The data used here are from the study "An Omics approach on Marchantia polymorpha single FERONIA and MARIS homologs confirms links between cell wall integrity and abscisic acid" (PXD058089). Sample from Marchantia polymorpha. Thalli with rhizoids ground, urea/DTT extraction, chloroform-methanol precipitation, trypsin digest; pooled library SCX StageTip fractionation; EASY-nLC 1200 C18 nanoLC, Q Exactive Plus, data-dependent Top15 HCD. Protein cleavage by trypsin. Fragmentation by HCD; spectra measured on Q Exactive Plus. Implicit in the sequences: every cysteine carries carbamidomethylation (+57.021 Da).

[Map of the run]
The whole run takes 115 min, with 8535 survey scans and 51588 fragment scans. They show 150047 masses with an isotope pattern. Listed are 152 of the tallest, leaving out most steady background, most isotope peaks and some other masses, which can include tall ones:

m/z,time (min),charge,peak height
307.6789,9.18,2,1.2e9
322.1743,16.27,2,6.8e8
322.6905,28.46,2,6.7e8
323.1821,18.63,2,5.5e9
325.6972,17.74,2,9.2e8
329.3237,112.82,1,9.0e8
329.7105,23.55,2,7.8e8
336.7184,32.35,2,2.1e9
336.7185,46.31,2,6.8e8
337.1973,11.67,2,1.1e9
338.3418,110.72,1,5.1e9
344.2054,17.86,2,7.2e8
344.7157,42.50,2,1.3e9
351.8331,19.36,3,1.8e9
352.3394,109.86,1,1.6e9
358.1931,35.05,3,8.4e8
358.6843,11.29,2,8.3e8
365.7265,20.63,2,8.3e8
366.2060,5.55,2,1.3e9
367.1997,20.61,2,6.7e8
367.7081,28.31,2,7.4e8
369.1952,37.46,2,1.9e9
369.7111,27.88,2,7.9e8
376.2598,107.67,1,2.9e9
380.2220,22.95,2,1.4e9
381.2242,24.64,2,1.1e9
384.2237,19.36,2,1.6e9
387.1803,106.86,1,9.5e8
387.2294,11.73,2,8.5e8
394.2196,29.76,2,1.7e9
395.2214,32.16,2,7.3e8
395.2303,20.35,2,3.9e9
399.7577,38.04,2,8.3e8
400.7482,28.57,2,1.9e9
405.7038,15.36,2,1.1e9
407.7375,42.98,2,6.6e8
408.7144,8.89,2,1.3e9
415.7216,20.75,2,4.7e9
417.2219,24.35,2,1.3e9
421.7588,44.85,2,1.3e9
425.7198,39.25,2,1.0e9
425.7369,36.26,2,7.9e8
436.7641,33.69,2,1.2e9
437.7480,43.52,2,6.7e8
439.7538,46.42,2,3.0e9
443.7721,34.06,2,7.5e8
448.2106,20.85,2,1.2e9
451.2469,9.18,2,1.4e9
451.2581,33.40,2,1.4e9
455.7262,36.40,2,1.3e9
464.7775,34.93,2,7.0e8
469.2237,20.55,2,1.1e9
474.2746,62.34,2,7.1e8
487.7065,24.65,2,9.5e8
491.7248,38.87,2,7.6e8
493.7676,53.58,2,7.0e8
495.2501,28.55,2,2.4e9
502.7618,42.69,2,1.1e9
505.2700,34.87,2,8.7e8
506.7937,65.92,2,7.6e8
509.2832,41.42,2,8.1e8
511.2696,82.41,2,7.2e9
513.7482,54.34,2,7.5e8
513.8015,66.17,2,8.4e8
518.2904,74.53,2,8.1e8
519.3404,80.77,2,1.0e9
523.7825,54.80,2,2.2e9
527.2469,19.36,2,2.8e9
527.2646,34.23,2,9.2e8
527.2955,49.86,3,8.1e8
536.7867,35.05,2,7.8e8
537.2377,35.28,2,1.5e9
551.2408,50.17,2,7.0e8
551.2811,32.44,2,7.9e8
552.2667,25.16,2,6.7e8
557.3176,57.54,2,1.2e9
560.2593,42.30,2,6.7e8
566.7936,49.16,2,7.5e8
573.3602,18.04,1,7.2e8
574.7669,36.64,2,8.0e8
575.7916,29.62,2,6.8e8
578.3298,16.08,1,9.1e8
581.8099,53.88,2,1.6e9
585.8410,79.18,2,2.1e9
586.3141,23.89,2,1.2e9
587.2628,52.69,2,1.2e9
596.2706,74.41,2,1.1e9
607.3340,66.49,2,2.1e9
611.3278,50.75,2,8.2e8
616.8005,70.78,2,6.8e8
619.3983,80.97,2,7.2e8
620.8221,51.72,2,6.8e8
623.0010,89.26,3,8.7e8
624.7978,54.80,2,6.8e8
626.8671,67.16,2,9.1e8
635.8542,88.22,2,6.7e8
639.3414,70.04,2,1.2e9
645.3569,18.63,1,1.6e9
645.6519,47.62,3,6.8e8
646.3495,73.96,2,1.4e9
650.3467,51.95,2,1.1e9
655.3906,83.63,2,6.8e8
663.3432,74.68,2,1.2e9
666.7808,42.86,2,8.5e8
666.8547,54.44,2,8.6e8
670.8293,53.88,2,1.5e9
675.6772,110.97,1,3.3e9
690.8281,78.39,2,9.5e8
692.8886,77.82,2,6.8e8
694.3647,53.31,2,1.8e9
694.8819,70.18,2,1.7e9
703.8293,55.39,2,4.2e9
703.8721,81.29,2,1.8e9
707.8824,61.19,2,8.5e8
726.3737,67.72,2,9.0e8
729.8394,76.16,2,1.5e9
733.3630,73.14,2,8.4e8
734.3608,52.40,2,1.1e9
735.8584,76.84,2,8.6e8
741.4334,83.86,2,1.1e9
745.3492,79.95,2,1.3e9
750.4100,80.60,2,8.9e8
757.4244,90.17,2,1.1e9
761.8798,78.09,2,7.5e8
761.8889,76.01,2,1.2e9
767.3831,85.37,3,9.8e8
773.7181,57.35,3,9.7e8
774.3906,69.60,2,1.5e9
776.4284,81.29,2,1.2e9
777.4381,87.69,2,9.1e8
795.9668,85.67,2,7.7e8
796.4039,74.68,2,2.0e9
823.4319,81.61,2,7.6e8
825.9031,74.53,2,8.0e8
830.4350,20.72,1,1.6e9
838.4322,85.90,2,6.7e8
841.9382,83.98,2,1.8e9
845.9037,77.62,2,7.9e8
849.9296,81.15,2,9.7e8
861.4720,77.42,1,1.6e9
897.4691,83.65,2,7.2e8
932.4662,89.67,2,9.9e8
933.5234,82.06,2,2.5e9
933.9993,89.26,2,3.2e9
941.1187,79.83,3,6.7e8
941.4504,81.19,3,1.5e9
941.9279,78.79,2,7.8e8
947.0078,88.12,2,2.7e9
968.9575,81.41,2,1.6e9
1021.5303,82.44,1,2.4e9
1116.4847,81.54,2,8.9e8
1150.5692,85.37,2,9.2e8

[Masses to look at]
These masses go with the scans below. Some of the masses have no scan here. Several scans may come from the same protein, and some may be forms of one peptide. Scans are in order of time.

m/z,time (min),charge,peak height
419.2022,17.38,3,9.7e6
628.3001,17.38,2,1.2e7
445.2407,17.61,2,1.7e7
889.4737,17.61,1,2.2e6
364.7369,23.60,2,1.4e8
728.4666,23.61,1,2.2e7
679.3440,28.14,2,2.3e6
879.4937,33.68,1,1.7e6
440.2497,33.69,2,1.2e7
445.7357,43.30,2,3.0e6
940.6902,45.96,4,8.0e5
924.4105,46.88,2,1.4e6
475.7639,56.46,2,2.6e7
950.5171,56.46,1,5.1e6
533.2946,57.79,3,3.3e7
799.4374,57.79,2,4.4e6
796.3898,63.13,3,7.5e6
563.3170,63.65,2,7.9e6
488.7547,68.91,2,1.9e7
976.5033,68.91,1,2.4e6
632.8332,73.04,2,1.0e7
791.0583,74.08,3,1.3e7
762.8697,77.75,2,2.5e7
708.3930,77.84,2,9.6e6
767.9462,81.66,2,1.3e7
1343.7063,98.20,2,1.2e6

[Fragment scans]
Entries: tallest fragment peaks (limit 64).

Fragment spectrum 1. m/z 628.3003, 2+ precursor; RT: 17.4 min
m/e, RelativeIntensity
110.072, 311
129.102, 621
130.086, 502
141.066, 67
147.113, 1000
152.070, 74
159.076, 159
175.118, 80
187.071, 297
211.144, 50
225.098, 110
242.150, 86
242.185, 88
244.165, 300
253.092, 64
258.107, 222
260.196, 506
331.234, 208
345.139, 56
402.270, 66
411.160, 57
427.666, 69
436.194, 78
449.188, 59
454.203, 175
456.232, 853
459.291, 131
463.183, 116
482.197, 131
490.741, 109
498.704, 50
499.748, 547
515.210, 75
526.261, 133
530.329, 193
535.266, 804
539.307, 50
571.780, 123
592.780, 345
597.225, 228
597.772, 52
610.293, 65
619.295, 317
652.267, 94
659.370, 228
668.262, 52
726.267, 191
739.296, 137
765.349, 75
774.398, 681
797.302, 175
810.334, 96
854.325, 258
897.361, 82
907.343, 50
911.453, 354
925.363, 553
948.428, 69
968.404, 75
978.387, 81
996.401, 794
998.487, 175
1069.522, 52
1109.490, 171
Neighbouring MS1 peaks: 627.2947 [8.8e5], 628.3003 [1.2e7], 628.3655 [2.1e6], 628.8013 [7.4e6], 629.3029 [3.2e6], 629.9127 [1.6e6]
Ranked matches:
1) ADASHDEAGAALK (99%)
Ion assignments:
ion	m/z
imm H	110.072
y1-H2O	129.102
y1-NH3	130.086
y1	147.113
a2	159.076
b2	187.071
int(SH)	225.098
y2-H2O	242.185
int(HD)	253.092
b3	258.107
y2	260.196
y3	331.234
b4	345.139
y4	402.270
int(DASH)	411.160
b9^2+	427.666
a5	454.203
y9^2+	456.232
y5	459.291
b10^2+	463.183
b5	482.197
y10-H2O^2+	490.741
b11^2+	498.704
y10^2+	499.748
y11-H2O^2+	526.261
y6	530.329
y11^2+	535.266
y12^2+	592.780
b6	597.225
precursor-H2O^2+	619.295
y7	659.370
b7	726.267
y8	774.398
b8	797.302
b9	854.325
y9	911.453
b10	925.363
a11	968.404
b11-H2O	978.387
b11	996.401
y10	998.487
y11	1069.522
b12	1109.490

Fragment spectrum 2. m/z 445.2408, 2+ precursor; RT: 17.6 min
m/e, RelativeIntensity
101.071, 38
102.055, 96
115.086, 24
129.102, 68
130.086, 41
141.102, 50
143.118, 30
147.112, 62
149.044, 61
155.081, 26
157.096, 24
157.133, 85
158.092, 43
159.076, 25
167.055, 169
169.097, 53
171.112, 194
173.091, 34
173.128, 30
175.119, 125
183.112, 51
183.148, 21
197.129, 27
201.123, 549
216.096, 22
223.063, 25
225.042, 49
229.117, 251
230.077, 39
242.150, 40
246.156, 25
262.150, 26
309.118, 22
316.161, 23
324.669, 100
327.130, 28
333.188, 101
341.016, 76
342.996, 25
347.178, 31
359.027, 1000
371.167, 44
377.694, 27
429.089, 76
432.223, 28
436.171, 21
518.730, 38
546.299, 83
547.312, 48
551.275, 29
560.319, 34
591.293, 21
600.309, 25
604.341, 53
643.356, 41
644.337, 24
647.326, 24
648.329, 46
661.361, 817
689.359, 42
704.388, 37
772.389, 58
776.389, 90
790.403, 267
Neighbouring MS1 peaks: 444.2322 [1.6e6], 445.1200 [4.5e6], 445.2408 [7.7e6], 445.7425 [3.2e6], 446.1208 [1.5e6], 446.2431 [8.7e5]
Ranked matches:
1) VEGGTLSAR (99%)
Ion assignments:
ion	m/z
imm E	102.055
y1-NH3	158.092
int(GT)	159.076
y1	175.119
a2	201.123
int(GGT)	216.096
b2	229.117
y2	246.156
y3-NH3	316.161
y3	333.188
y6	604.341
y7-H2O	643.356
y7	661.361
y8-H2O	772.389
y8	790.403

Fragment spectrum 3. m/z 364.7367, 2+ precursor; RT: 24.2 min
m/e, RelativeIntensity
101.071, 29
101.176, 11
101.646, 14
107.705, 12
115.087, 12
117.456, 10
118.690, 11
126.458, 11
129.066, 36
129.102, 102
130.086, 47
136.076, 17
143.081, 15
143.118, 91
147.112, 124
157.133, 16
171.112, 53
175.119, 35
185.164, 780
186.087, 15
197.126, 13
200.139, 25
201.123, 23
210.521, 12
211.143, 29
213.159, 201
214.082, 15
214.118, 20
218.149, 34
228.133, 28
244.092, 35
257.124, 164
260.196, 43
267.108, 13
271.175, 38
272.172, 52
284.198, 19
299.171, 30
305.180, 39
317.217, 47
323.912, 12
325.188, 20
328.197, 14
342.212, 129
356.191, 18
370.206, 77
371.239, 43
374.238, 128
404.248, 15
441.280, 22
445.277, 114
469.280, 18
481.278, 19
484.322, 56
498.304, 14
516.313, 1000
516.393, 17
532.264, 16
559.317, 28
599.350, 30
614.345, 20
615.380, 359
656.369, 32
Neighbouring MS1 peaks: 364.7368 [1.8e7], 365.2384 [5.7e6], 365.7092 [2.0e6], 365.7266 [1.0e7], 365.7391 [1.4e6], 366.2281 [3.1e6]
Ranked matches:
1) IVAAGGIK (99%)
Ion assignments:
ion	m/z
int(AG-CO)	101.071
int(AA-CO)	115.087
int(AG)	129.066
y1-H2O	129.102
y1-NH3	130.086
int(AA)	143.081
int(VA-CO)	143.118
y1	147.112
int(VA)	171.112
a2	185.164
int(AGG)	186.087
b2	213.159
int(GGI)	228.133
int(AAGG)	257.124
y2	260.196
b3	284.198
int(VAAG)	299.171
y3	317.217
y4	374.238
a6	441.280
y5	445.277
b6	469.280
y6	516.313
y7	615.380

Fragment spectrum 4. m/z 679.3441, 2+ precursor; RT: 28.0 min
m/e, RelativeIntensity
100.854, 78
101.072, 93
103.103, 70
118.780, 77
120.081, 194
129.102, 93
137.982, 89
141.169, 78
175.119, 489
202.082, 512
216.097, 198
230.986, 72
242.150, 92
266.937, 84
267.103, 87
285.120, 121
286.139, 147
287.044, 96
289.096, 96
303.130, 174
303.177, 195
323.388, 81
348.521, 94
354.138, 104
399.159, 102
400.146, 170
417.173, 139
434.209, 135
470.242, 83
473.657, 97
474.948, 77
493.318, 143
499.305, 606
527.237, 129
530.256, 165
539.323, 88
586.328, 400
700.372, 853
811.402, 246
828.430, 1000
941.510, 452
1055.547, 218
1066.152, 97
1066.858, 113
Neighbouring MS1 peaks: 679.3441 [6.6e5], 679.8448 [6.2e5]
Ranked matches:
1) SNTNLQNSPVQR (99%)
Ion assignments:
ion	m/z
imm Q	101.072
y1	175.119
b2	202.082
int(NT)	216.097
int(LQ)	242.150
b3-H2O	285.120
b3	303.130
y2	303.177
b4-H2O	399.159
b4-NH3	400.146
b4	417.173
b5	530.256
y5	586.328
y6	700.372
y7-NH3	811.402
y7	828.430
y8	941.510

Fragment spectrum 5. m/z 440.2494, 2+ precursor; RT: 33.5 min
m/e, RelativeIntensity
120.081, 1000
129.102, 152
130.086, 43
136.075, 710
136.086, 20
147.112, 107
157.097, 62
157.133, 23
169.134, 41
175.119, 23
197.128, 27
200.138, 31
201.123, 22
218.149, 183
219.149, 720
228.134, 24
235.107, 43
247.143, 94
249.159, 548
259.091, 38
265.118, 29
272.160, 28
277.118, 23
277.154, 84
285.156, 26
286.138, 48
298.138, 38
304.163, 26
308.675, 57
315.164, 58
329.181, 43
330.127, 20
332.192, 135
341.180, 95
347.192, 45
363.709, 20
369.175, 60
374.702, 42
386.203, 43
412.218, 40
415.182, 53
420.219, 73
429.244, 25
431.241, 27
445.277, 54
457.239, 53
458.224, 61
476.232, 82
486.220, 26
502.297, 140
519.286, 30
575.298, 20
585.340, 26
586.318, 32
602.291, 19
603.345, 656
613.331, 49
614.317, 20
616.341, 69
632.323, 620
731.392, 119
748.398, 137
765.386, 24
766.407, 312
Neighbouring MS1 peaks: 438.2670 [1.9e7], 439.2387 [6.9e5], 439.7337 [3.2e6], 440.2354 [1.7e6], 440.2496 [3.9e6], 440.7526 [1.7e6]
Ranked matches:
1) IYTGLNAK (99%)
Ion assignments:
ion	m/z
y1-H2O	129.102
y1-NH3	130.086
imm Y	136.075
y1	147.112
y2-H2O	200.138
y2-NH3	201.123
y2	218.149
int(LN)	228.134
a2	249.159
int(YT)	265.118
int(TGL)	272.160
b2	277.154
int(GLN)	285.156
y3-NH3	315.164
y3	332.192
y7-H2O^2+	374.702
int(TGLN)	386.203
precursor-H2O^2+	431.241
y4	445.277
y5	502.297
y6-H2O	585.340
y6-NH3	586.318
y6	603.345
y7-H2O	748.398
y7	766.407
Likely interfering peptide: FVGVEEAK (2+, m/z 439.73): b2 247.143, b3 304.163, y3 347.192, y4 476.232, y5 575.298, y6 632.323, y7 731.392

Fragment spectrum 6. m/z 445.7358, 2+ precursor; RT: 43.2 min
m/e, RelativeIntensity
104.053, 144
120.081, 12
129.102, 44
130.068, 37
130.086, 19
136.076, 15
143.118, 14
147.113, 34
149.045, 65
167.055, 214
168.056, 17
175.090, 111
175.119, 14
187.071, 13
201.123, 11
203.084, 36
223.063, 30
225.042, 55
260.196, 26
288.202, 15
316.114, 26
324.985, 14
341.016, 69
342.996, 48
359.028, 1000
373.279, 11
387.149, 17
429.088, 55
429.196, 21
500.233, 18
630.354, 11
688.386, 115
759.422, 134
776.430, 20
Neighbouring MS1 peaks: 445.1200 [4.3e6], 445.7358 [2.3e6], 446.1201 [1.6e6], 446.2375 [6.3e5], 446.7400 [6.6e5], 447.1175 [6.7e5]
Ranked matches:
1) MAGEEILK (99%)
Ion assignments:
ion	m/z
imm M	104.053
y1-H2O	129.102
y1-NH3	130.086
y1	147.113
a2	175.090
b2	203.084
y2	260.196
int(GEE)	316.114
y3	373.279
int(AGEE)	387.149
int(GEEI)	429.196
y6	688.386
y7	759.422

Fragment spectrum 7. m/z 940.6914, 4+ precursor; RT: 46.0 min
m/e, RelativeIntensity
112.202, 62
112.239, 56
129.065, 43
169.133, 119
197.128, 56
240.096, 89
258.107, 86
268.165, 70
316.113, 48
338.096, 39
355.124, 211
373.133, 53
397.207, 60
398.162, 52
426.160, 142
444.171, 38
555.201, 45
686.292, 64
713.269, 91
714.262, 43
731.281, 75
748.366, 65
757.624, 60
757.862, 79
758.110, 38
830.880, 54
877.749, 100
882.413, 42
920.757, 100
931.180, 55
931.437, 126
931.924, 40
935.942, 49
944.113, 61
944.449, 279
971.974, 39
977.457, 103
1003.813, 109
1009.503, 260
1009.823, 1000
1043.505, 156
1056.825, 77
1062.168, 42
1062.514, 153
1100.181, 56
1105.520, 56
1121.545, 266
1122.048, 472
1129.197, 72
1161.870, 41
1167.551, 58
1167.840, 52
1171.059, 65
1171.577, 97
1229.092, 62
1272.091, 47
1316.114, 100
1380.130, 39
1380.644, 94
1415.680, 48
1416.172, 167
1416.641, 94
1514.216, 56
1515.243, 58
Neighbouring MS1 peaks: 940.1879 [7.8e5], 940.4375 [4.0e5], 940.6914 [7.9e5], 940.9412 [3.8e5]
Ranked matches:
1) EQDAEGTPVAESSDVPTTGPKPSSSSPSREPAEGASSK picked at isotope +3 (90%)
Ion assignments:
ion	m/z
b2-H2O	240.096
b2	258.107
int(PVA)	268.165
int(DAE)	316.113
b3-H2O	355.124
b3	373.133
int(PVAE)	397.207
b4-H2O	426.160
b4	444.171
b5-H2O	555.201
b7-H2O	713.269
b7-NH3	714.262
b7	731.281
y17^2+	830.880
y29^3+	944.113
y29^3+ 13C	944.449
y20^2+	971.974
y33^3+	1062.168
y23^2+	1121.545
y23^2+ 13C	1122.048
y26^2+	1272.091
y28^2+	1380.130
y29^2+	1415.680
y29^2+ 13C	1416.172

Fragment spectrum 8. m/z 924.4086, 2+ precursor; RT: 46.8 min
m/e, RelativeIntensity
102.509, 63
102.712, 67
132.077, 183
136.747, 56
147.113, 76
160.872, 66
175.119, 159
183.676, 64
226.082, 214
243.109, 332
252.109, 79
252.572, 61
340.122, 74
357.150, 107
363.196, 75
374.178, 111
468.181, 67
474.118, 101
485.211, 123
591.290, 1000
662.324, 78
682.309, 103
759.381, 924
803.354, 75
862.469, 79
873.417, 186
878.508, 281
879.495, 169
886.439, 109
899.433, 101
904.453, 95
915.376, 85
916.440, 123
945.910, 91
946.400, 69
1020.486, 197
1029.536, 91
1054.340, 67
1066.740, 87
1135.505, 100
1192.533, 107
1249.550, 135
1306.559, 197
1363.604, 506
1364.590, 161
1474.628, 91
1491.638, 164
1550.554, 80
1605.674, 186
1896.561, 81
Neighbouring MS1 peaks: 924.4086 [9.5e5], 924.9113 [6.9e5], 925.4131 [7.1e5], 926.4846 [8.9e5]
Ranked matches:
1) NQNQGGGGDFNPAPMSTR (99%)
Ion assignments:
ion	m/z
y1	175.119
b2-NH3	226.082
b2	243.109
b3-NH3	340.122
b3	357.150
y3	363.196
b4-NH3	468.181
b4	485.211
y5	591.290
y6	662.324
y14^2+	682.309
y7	759.381
y16^2+	803.354
y8	873.417
y9	1020.486
y10	1135.505
y11	1192.533
y12	1249.550
y13	1306.559
y14	1363.604
y15-NH3	1474.628
y15	1491.638
y16	1605.674

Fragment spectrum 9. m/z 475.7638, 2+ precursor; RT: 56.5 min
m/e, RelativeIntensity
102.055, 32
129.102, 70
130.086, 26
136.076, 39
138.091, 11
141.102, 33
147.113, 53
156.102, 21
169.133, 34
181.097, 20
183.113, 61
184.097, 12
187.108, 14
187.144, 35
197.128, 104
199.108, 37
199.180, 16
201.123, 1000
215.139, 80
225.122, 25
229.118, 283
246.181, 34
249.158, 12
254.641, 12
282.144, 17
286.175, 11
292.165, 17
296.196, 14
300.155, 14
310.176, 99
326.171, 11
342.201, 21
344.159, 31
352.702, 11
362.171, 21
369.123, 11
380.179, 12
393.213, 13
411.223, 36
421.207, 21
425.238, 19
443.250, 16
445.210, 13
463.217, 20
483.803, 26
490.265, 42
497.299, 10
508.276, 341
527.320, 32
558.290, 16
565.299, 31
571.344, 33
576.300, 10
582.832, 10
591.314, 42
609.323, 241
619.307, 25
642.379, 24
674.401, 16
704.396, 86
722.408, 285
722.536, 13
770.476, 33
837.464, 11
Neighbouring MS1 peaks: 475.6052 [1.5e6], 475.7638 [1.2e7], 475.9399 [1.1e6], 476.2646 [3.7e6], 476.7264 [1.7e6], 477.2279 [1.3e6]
Ranked matches:
1) DLLTPTYK (99%)
Ion assignments:
ion	m/z
y1-H2O	129.102
y1-NH3	130.086
imm Y	136.076
y1	147.113
int(TP-H2O)	181.097
int(LT-CO)	187.144
int(LT-H2O)	197.128
int(TP)	199.108
a2	201.123
int(LT)	215.139
b2	229.118
y4^2+	254.641
int(TPT-H2O)	282.144
y2-H2O	292.165
int(TPT)	300.155
y2	310.176
b3	342.201
int(PTY-H2O)	344.159
y6-H2O^2+	352.702
int(PTY)	362.171
y3-H2O	393.213
y3	411.223
b4-H2O	425.238
b4	443.250
int(TPTY)	463.217
y4-H2O	490.265
y4	508.276
y5-H2O	591.314
y5	609.323
y6-H2O	704.396
y6	722.408

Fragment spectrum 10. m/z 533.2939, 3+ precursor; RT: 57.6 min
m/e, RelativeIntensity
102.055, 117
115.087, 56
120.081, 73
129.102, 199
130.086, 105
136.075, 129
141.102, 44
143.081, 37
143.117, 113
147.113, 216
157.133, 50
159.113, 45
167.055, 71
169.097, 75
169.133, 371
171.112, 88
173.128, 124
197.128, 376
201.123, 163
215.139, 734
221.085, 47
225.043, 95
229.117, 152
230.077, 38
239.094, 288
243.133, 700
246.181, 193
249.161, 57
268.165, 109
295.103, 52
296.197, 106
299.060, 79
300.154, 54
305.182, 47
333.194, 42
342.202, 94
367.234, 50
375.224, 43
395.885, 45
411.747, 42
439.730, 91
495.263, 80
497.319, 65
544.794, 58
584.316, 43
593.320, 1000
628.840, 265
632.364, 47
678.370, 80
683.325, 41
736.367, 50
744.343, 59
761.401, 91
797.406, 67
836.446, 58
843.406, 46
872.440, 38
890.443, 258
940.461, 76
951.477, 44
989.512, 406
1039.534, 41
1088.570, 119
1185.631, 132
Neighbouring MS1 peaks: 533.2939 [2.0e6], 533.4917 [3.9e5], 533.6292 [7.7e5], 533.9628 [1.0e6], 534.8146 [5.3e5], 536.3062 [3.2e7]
Ranked matches:
1) LEVAPVVEEEKEVK (99%)
Ion assignments:
ion	m/z
imm E	102.055
y1-H2O	129.102
y1-NH3	130.086
int(AP-CO)	141.102
int(VA-CO)	143.117
y1	147.113
int(AP)	169.097
int(PV-CO)	169.133
int(VA)	171.112
int(PV)	197.128
int(EV-CO)	201.123
a2	215.139
int(EV)	229.117
b2	243.133
y2	246.181
int(VAP)	268.165
int(PVV)	296.197
int(EVA)	300.154
b3	342.202
int(VAPV)	367.234
y3	375.224
y8^2+	495.263
y9^2+	544.794
y10-H2O^2+	584.316
y10^2+	593.320
y11^2+	628.840
y5	632.364
y12^2+	678.370
int(PVVEEE)	683.325
y6	761.401
y7-H2O	872.440
y7	890.443
y8	989.512
y10	1185.631

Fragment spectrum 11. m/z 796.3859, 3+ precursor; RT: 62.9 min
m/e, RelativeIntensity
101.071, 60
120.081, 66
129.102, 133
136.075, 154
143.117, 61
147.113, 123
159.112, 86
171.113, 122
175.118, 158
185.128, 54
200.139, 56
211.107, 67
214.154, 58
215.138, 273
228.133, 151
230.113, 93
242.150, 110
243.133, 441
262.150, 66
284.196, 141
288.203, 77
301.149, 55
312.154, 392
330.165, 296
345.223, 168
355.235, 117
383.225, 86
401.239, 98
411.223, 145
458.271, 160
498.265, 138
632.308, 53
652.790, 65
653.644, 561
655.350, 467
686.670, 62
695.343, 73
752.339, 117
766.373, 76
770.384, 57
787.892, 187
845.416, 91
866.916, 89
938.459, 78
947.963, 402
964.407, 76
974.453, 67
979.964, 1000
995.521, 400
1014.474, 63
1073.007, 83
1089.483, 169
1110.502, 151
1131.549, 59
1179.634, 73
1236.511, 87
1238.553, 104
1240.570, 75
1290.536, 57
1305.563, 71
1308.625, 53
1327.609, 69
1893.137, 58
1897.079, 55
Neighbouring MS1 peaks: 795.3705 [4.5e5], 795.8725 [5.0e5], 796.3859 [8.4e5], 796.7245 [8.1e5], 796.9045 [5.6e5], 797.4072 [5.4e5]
Ranked matches:
1) LESVPEM[Oxidation]NYEALPKDPNTPAR (90%)
Ion assignments:
ion	m/z
imm Y	136.075
y1	175.118
int(AL)	185.128
a2	215.138
b2	243.133
b3-H2O	312.154
b3	330.165
b4-H2O	411.223
y9^2+	498.265
y6	655.350
y18^3+	686.670
y17-CH4SO^2+	947.963
y17^2+	979.964
y9	995.521
y19^2+	1073.007
y11	1179.634

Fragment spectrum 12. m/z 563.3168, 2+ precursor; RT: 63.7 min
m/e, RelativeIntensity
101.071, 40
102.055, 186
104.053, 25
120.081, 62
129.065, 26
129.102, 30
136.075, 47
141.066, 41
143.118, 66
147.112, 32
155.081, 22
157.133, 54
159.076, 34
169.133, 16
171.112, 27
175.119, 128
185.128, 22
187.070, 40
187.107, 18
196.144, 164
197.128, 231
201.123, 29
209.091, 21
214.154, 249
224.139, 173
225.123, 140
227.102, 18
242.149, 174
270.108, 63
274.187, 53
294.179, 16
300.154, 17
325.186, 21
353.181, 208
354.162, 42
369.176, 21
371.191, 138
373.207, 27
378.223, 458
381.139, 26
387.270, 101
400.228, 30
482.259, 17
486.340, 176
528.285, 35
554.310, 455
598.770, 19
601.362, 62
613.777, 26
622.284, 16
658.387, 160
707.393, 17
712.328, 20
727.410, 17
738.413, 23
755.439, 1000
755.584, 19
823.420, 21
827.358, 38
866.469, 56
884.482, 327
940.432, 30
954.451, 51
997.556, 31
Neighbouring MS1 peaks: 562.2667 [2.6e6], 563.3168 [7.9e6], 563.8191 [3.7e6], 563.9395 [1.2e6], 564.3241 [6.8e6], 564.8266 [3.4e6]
Ranked matches:
1) QLEPGDVLVR (99%)
Ion assignments:
ion	m/z
a1	101.071
imm E	102.055
int(PG)	155.081
y1	175.119
int(EP-H2O)	209.091
a2	214.154
b2-H2O	224.139
b2-NH3	225.123
int(EP)	227.102
b2	242.149
int(PGD)	270.108
y2	274.187
b3-H2O	353.181
b3-NH3	354.162
int(PGDV)	369.176
b3	371.191
y7^2+	378.223
y3	387.270
int(PGDVL)	482.259
y4	486.340
precursor-H2O^2+	554.310
y5	601.362
b6-H2O	622.284
y6	658.387
y7-NH3	738.413
y7	755.439
y8-H2O	866.469
y8	884.482
y9	997.556

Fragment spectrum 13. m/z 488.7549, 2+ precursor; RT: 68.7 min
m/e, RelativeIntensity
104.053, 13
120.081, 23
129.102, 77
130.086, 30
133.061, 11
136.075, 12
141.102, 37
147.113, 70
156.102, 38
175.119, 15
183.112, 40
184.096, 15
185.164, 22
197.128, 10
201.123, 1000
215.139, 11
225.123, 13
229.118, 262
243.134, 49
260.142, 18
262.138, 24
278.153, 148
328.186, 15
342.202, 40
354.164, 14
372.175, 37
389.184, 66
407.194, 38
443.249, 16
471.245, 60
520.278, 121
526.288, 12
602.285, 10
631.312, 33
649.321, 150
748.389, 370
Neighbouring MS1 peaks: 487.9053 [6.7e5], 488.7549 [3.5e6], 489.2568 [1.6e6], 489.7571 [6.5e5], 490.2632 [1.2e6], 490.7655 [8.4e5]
Ranked matches:
1) DIVELEMK (99%)
Ion assignments:
ion	m/z
imm M	104.053
y1-H2O	129.102
y1-NH3	130.086
y1	147.113
a2	201.123
int(EL-CO)	215.139
int(EL-H2O)	225.123
b2	229.118
int(EL)	243.134
y2-H2O	260.142
y2	278.153
b3	328.186
int(IVE)	342.202
int(ELE-H2O)	354.164
int(ELE)	372.175
y3-H2O	389.184
y3	407.194
int(VELE)	471.245
y4	520.278
y5-H2O	631.312
y5	649.321
y6	748.389

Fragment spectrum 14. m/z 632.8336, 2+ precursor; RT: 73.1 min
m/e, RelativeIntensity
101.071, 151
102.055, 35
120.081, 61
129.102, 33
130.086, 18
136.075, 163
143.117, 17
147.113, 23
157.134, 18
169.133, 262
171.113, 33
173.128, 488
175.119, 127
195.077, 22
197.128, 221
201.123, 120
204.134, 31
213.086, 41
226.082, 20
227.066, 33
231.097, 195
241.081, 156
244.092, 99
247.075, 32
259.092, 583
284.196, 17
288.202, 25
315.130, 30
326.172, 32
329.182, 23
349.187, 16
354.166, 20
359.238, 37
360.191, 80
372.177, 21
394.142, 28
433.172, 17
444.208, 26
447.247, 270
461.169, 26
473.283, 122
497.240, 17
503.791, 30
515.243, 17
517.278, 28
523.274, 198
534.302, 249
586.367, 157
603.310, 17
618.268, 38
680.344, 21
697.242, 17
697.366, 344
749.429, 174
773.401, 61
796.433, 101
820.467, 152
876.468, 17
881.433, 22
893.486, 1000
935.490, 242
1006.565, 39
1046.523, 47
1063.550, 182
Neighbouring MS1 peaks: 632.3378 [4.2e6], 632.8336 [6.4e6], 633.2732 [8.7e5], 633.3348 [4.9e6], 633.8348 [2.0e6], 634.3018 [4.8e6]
Ranked matches:
1) EEIPVYPVYR (99%)
Ion assignments:
ion	m/z
a1	102.055
imm Y	136.075
int(PV-CO)	169.133
y1	175.119
int(PV)	197.128
a2	231.097
b2-H2O	241.081
b2	259.092
y5^2+	349.187
b3-H2O	354.166
int(PVY)	360.191
b3	372.177
y7^2+	447.247
y8^2+	503.791
y4-NH3	517.278
y4	534.302
y5-NH3	680.344
y5	697.366
y6	796.433
y7	893.486
y8	1006.565

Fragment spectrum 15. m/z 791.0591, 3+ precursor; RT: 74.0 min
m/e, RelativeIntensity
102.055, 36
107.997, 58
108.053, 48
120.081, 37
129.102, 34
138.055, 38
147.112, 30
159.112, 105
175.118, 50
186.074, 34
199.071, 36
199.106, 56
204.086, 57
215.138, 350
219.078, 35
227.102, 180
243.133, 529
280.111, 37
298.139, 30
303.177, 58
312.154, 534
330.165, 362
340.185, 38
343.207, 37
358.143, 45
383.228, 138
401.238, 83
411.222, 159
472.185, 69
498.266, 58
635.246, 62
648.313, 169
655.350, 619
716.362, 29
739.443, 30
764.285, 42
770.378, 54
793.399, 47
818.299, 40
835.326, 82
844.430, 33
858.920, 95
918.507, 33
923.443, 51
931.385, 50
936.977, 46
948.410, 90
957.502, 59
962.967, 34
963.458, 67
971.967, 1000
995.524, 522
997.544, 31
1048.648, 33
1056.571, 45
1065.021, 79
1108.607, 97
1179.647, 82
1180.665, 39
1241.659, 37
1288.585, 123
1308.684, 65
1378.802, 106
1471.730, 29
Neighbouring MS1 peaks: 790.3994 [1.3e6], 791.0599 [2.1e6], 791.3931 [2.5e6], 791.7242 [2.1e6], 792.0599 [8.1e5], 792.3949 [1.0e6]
Compared with scan 11, this peptide measures about 15.98 Da lighter. The peaks in common include that scan's b2, b3, y1, y6, y9, y9^2+ and y11. Moved by the same mass, divided by the ion's charge: scan 11's y17^2+ to 971.967, y19^2+ to 1065.021.
Ranked matches:
1) LESVPEMNYEALPKDPNTPAR (99%)
Ion assignments:
ion	m/z
imm E	102.055
y1	175.118
int(TP)	199.106
a2	215.138
int(PE)	227.102
b2	243.133
b3-H2O	312.154
b3	330.165
y3	343.207
int(PEM)	358.143
b4-H2O	411.222
int(PEMN)	472.185
y9^2+	498.266
int(PEMNY)	635.246
y6	655.350
int(PEMNYE)	764.285
y7	770.378
y14^2+	793.399
y16^2+	923.443
y17-H2O^2+	962.967
y17-NH3^2+	963.458
y17^2+	971.967
y9	995.524
y19^2+	1065.021
y10	1108.607
y11	1179.647
y12	1308.684

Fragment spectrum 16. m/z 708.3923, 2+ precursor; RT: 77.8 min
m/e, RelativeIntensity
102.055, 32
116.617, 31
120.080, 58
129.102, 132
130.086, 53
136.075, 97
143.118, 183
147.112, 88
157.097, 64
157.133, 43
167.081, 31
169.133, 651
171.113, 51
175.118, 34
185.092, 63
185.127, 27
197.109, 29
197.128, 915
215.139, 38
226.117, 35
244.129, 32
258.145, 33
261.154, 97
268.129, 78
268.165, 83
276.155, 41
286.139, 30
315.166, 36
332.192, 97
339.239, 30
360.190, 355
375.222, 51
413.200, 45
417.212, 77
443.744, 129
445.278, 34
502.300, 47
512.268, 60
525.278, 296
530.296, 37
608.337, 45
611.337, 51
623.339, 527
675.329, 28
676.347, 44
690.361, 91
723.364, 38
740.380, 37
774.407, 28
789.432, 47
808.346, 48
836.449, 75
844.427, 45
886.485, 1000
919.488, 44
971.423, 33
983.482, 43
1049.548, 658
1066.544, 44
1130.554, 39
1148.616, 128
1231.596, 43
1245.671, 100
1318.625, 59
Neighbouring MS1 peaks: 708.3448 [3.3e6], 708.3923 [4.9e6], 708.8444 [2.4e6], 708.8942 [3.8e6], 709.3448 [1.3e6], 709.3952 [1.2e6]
Ranked matches:
1) GIPVYPVSEVVEK (99%)
Ion assignments:
ion	m/z
imm E	102.055
y1-H2O	129.102
y1-NH3	130.086
imm Y	136.075
a2	143.118
y1	147.112
int(PV-CO)	169.133
b2	171.113
int(PV)	197.128
y2-H2O	258.145
b3	268.165
y2	276.155
int(PVY)	360.190
y3	375.222
int(PVSE)	413.200
y8^2+	443.744
a5	502.300
int(PVSEV)	512.268
y9^2+	525.278
b5	530.296
int(PVSEVV)	611.337
y11^2+	623.339
y6	690.361
y7	789.432
y8	886.485
y9	1049.548
y10	1148.616
y11	1245.671

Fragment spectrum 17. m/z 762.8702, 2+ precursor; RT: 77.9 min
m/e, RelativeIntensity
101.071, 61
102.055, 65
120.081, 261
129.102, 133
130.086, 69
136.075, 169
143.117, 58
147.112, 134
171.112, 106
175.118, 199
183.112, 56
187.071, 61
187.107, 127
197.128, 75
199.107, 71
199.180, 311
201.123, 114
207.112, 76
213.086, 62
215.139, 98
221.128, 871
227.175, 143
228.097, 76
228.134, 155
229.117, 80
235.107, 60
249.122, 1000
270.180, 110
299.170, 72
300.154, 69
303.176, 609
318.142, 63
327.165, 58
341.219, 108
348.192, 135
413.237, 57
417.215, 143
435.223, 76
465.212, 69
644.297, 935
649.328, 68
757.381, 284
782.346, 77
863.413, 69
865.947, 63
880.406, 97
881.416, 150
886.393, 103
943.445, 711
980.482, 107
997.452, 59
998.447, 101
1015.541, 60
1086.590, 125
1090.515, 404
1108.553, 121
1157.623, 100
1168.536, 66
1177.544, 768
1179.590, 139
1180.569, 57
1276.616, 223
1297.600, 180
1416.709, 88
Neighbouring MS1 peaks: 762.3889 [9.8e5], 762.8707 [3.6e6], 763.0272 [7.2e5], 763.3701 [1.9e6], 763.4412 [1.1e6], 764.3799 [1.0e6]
Ranked matches:
1) TFVSFGEIPEDQR (99%)
Ion assignments:
ion	m/z
imm Q	101.071
imm E	102.055
imm F	120.081
y1	175.118
int(GE)	187.071
int(VS)	187.107
int(SF-CO)	207.112
a2	221.128
int(SF)	235.107
b2	249.122
int(GEI)	300.154
y2	303.176
b3	348.192
b4-H2O	417.215
b4	435.223
y5	644.297
y6	757.381
y8	943.445
y9	1090.515
y10	1177.544
y11	1276.616

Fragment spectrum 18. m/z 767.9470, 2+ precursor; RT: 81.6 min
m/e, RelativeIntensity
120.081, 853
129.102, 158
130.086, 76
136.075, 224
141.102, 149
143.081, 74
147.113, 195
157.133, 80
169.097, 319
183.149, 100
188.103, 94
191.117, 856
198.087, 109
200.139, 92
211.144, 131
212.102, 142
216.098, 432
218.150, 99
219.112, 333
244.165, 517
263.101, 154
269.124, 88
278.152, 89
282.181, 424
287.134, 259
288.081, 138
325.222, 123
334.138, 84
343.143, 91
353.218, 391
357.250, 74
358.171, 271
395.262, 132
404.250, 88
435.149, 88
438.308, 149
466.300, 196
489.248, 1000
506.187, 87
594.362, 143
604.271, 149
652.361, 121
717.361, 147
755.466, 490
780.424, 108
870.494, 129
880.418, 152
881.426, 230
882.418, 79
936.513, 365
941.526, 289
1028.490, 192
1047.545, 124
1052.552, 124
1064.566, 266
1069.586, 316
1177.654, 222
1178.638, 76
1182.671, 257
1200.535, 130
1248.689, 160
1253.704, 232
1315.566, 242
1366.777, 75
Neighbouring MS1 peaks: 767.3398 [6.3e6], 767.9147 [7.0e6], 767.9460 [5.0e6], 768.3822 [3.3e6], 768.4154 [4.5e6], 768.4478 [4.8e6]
Ranked matches:
1) APLALQADPSLTLPK (99%)
Ion assignments:
ion	m/z
y1-H2O	129.102
y1-NH3	130.086
a2	141.102
y1	147.113
b2	169.097
y2	244.165
b3	282.181
a4	325.222
b4	353.218
y3	357.250
int(PLAL)	395.262
a5	438.308
b5	466.300
b6	594.362
y7	755.466
b8	780.424
y8	870.494
y9	941.526
y10-NH3	1052.552
y10	1069.586
b12	1178.638
y11	1182.671
y12	1253.704
Likely interfering peptide: NTAALQGNITFSVAK (2+, m/z 767.91): b2 216.098, y2 218.150, b3 287.134, b4 358.171, y4 404.250, y6 652.361, y9 936.513, y10 1064.566, y11 1177.654, y12 1248.689

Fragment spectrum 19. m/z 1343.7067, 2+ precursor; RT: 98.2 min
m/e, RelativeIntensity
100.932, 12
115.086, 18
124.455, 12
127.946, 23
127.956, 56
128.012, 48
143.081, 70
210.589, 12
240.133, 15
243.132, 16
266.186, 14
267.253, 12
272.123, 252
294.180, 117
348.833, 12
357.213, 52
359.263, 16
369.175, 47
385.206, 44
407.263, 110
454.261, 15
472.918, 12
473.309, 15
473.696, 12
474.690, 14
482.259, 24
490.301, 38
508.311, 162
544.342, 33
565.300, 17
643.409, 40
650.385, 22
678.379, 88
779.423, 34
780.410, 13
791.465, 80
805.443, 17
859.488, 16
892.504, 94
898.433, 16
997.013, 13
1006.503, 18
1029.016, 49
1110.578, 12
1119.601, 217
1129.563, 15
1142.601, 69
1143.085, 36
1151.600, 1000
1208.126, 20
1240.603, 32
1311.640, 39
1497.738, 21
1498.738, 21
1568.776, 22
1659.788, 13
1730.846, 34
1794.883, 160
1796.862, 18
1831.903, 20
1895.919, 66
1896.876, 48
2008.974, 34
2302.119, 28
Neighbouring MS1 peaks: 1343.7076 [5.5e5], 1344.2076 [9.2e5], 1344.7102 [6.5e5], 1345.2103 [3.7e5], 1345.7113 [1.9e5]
Ranked matches:
1) AAEIPPVLTPEASVASFM[Oxidation]TDVANLVK (99%)
Ion assignments:
ion	m/z
a2	115.086
b2	143.081
int(EI)	243.132
b3	272.123
int(PPV)	294.180
a4	357.213
y3	359.263
b4	385.206
int(IPPV)	407.263
a5	454.261
y4	473.309
b5	482.259
int(PPVLT)	508.311
y5	544.342
y6	643.409
a7	650.385
b7	678.379
b8	791.465
y8	859.488
b9	892.504
y9	1006.503
y22-CH4SO^2+	1119.601
y22-H2O^2+	1142.601
y22-NH3^2+	1143.085
y22^2+	1151.600
y23^2+	1208.126
y11	1240.603
y12	1311.640
y14	1497.738
y14 13C	1498.738
y15	1568.776
y17	1794.883
y18	1895.919

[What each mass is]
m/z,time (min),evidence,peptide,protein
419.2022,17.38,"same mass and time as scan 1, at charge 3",ADASHDEAGAALK,Pro-apoptotic serine protease NMA111 (A0AAF6BYU9)
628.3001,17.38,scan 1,ADASHDEAGAALK,Pro-apoptotic serine protease NMA111 (A0AAF6BYU9)
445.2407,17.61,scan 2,VEGGTLSAR,Pro-apoptotic serine protease NMA111 (A0AAF6BYU9)
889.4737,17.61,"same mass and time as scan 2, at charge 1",VEGGTLSAR,Pro-apoptotic serine protease NMA111 (A0AAF6BYU9)
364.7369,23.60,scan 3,IVAAGGIK,Long-chain-fatty-acid--CoA ligase (A0AAF6BV11)
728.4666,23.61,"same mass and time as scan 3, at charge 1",IVAAGGIK,Long-chain-fatty-acid--CoA ligase (A0AAF6BV11)
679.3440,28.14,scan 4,SNTNLQNSPVQR,Pro-apoptotic serine protease NMA111 (A0AAF6BYU9)
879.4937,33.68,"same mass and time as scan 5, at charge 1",IYTGLNAK,Long-chain-fatty-acid--CoA ligase (A0AAF6BV11)
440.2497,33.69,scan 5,IYTGLNAK,Long-chain-fatty-acid--CoA ligase (A0AAF6BV11)
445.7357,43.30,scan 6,MAGEEILK,Pro-apoptotic serine protease NMA111 (A0AAF6BYU9)
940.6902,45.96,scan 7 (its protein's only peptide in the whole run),EQDAEGTPVAESSDVPTTGPKPSSSSPSREPAEGASSK picked at isotope +3,Protein SCAR (A0A176WCT8) (rests on one peptide)
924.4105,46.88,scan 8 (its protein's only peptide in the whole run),NQNQGGGGDFNPAPMSTR,Protein SCAR (A0A176WCT8) (rests on one peptide)
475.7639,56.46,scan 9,DLLTPTYK,Long-chain-fatty-acid--CoA ligase (A0AAF6BV11)
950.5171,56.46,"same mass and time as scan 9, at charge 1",DLLTPTYK,Long-chain-fatty-acid--CoA ligase (A0AAF6BV11)
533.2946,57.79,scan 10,LEVAPVVEEEKEVK,Biotin carboxyl carrier protein of acetyl-CoA carboxylase (A0A176VKB0)
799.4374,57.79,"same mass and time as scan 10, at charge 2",LEVAPVVEEEKEVK,Biotin carboxyl carrier protein of acetyl-CoA carboxylase (A0A176VKB0)
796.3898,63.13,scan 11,LESVPEM[Oxidation]NYEALPKDPNTPAR,Long-chain-fatty-acid--CoA ligase (A0AAF6BV11)
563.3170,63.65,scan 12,QLEPGDVLVR,Pro-apoptotic serine protease NMA111 (A0AAF6BYU9)
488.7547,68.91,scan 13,DIVELEMK,Biotin carboxyl carrier protein of acetyl-CoA carboxylase (A0A176VKB0)
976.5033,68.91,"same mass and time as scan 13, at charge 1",DIVELEMK,Biotin carboxyl carrier protein of acetyl-CoA carboxylase (A0A176VKB0)
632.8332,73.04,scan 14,EEIPVYPVYR,Pro-apoptotic serine protease NMA111 (A0AAF6BYU9)
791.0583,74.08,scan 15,LESVPEMNYEALPKDPNTPAR,Long-chain-fatty-acid--CoA ligase (A0AAF6BV11)
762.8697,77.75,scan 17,TFVSFGEIPEDQR,Long-chain-fatty-acid--CoA ligase (A0AAF6BV11)
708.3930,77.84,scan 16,GIPVYPVSEVVEK,Pro-apoptotic serine protease NMA111 (A0AAF6BYU9)
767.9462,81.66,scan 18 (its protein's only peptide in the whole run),APLALQADPSLTLPK,TRASH domain-containing protein (A0A176WLU8) (rests on one peptide)
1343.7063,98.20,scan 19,AAEIPPVLTPEASVASFM[Oxidation]TDVANLVK,Biotin carboxyl carrier protein of acetyl-CoA carboxylase (A0A176VKB0)

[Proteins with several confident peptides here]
- Scans 1, 2, 4, 6, 12, 14 and 16: 7 peptides of Pro-apoptotic serine protease NMA111 (Mp_7g12640, A0AAF6BYU9). These scans cover residues 103-112, 313-322, 423-430, 602-610, 853-865, 969-981 and 1129-1140 of its 1172 residues.
- Scans 3, 5, 9, 11, 15 and 17: 5 peptides of Long-chain-fatty-acid--CoA ligase (Mp_7g01380, A0AAF6BV11). These scans cover residues 179-191, 330-345, 453-473 and 636-643 of its 666 residues.
- Scans 7 and 8: 2 peptides of Protein SCAR (AXG93_3943s1200, A0A176WCT8). These scans cover residues 1067-1104 and 1384-1401 of its 1610 residues.
- Scans 10, 13 and 19: 3 peptides of Biotin carboxyl carrier protein of acetyl-CoA carboxylase (AXG93_3932s1090, A0A176VKB0). These scans cover residues 72-111 and 117-124 of its 275 residues.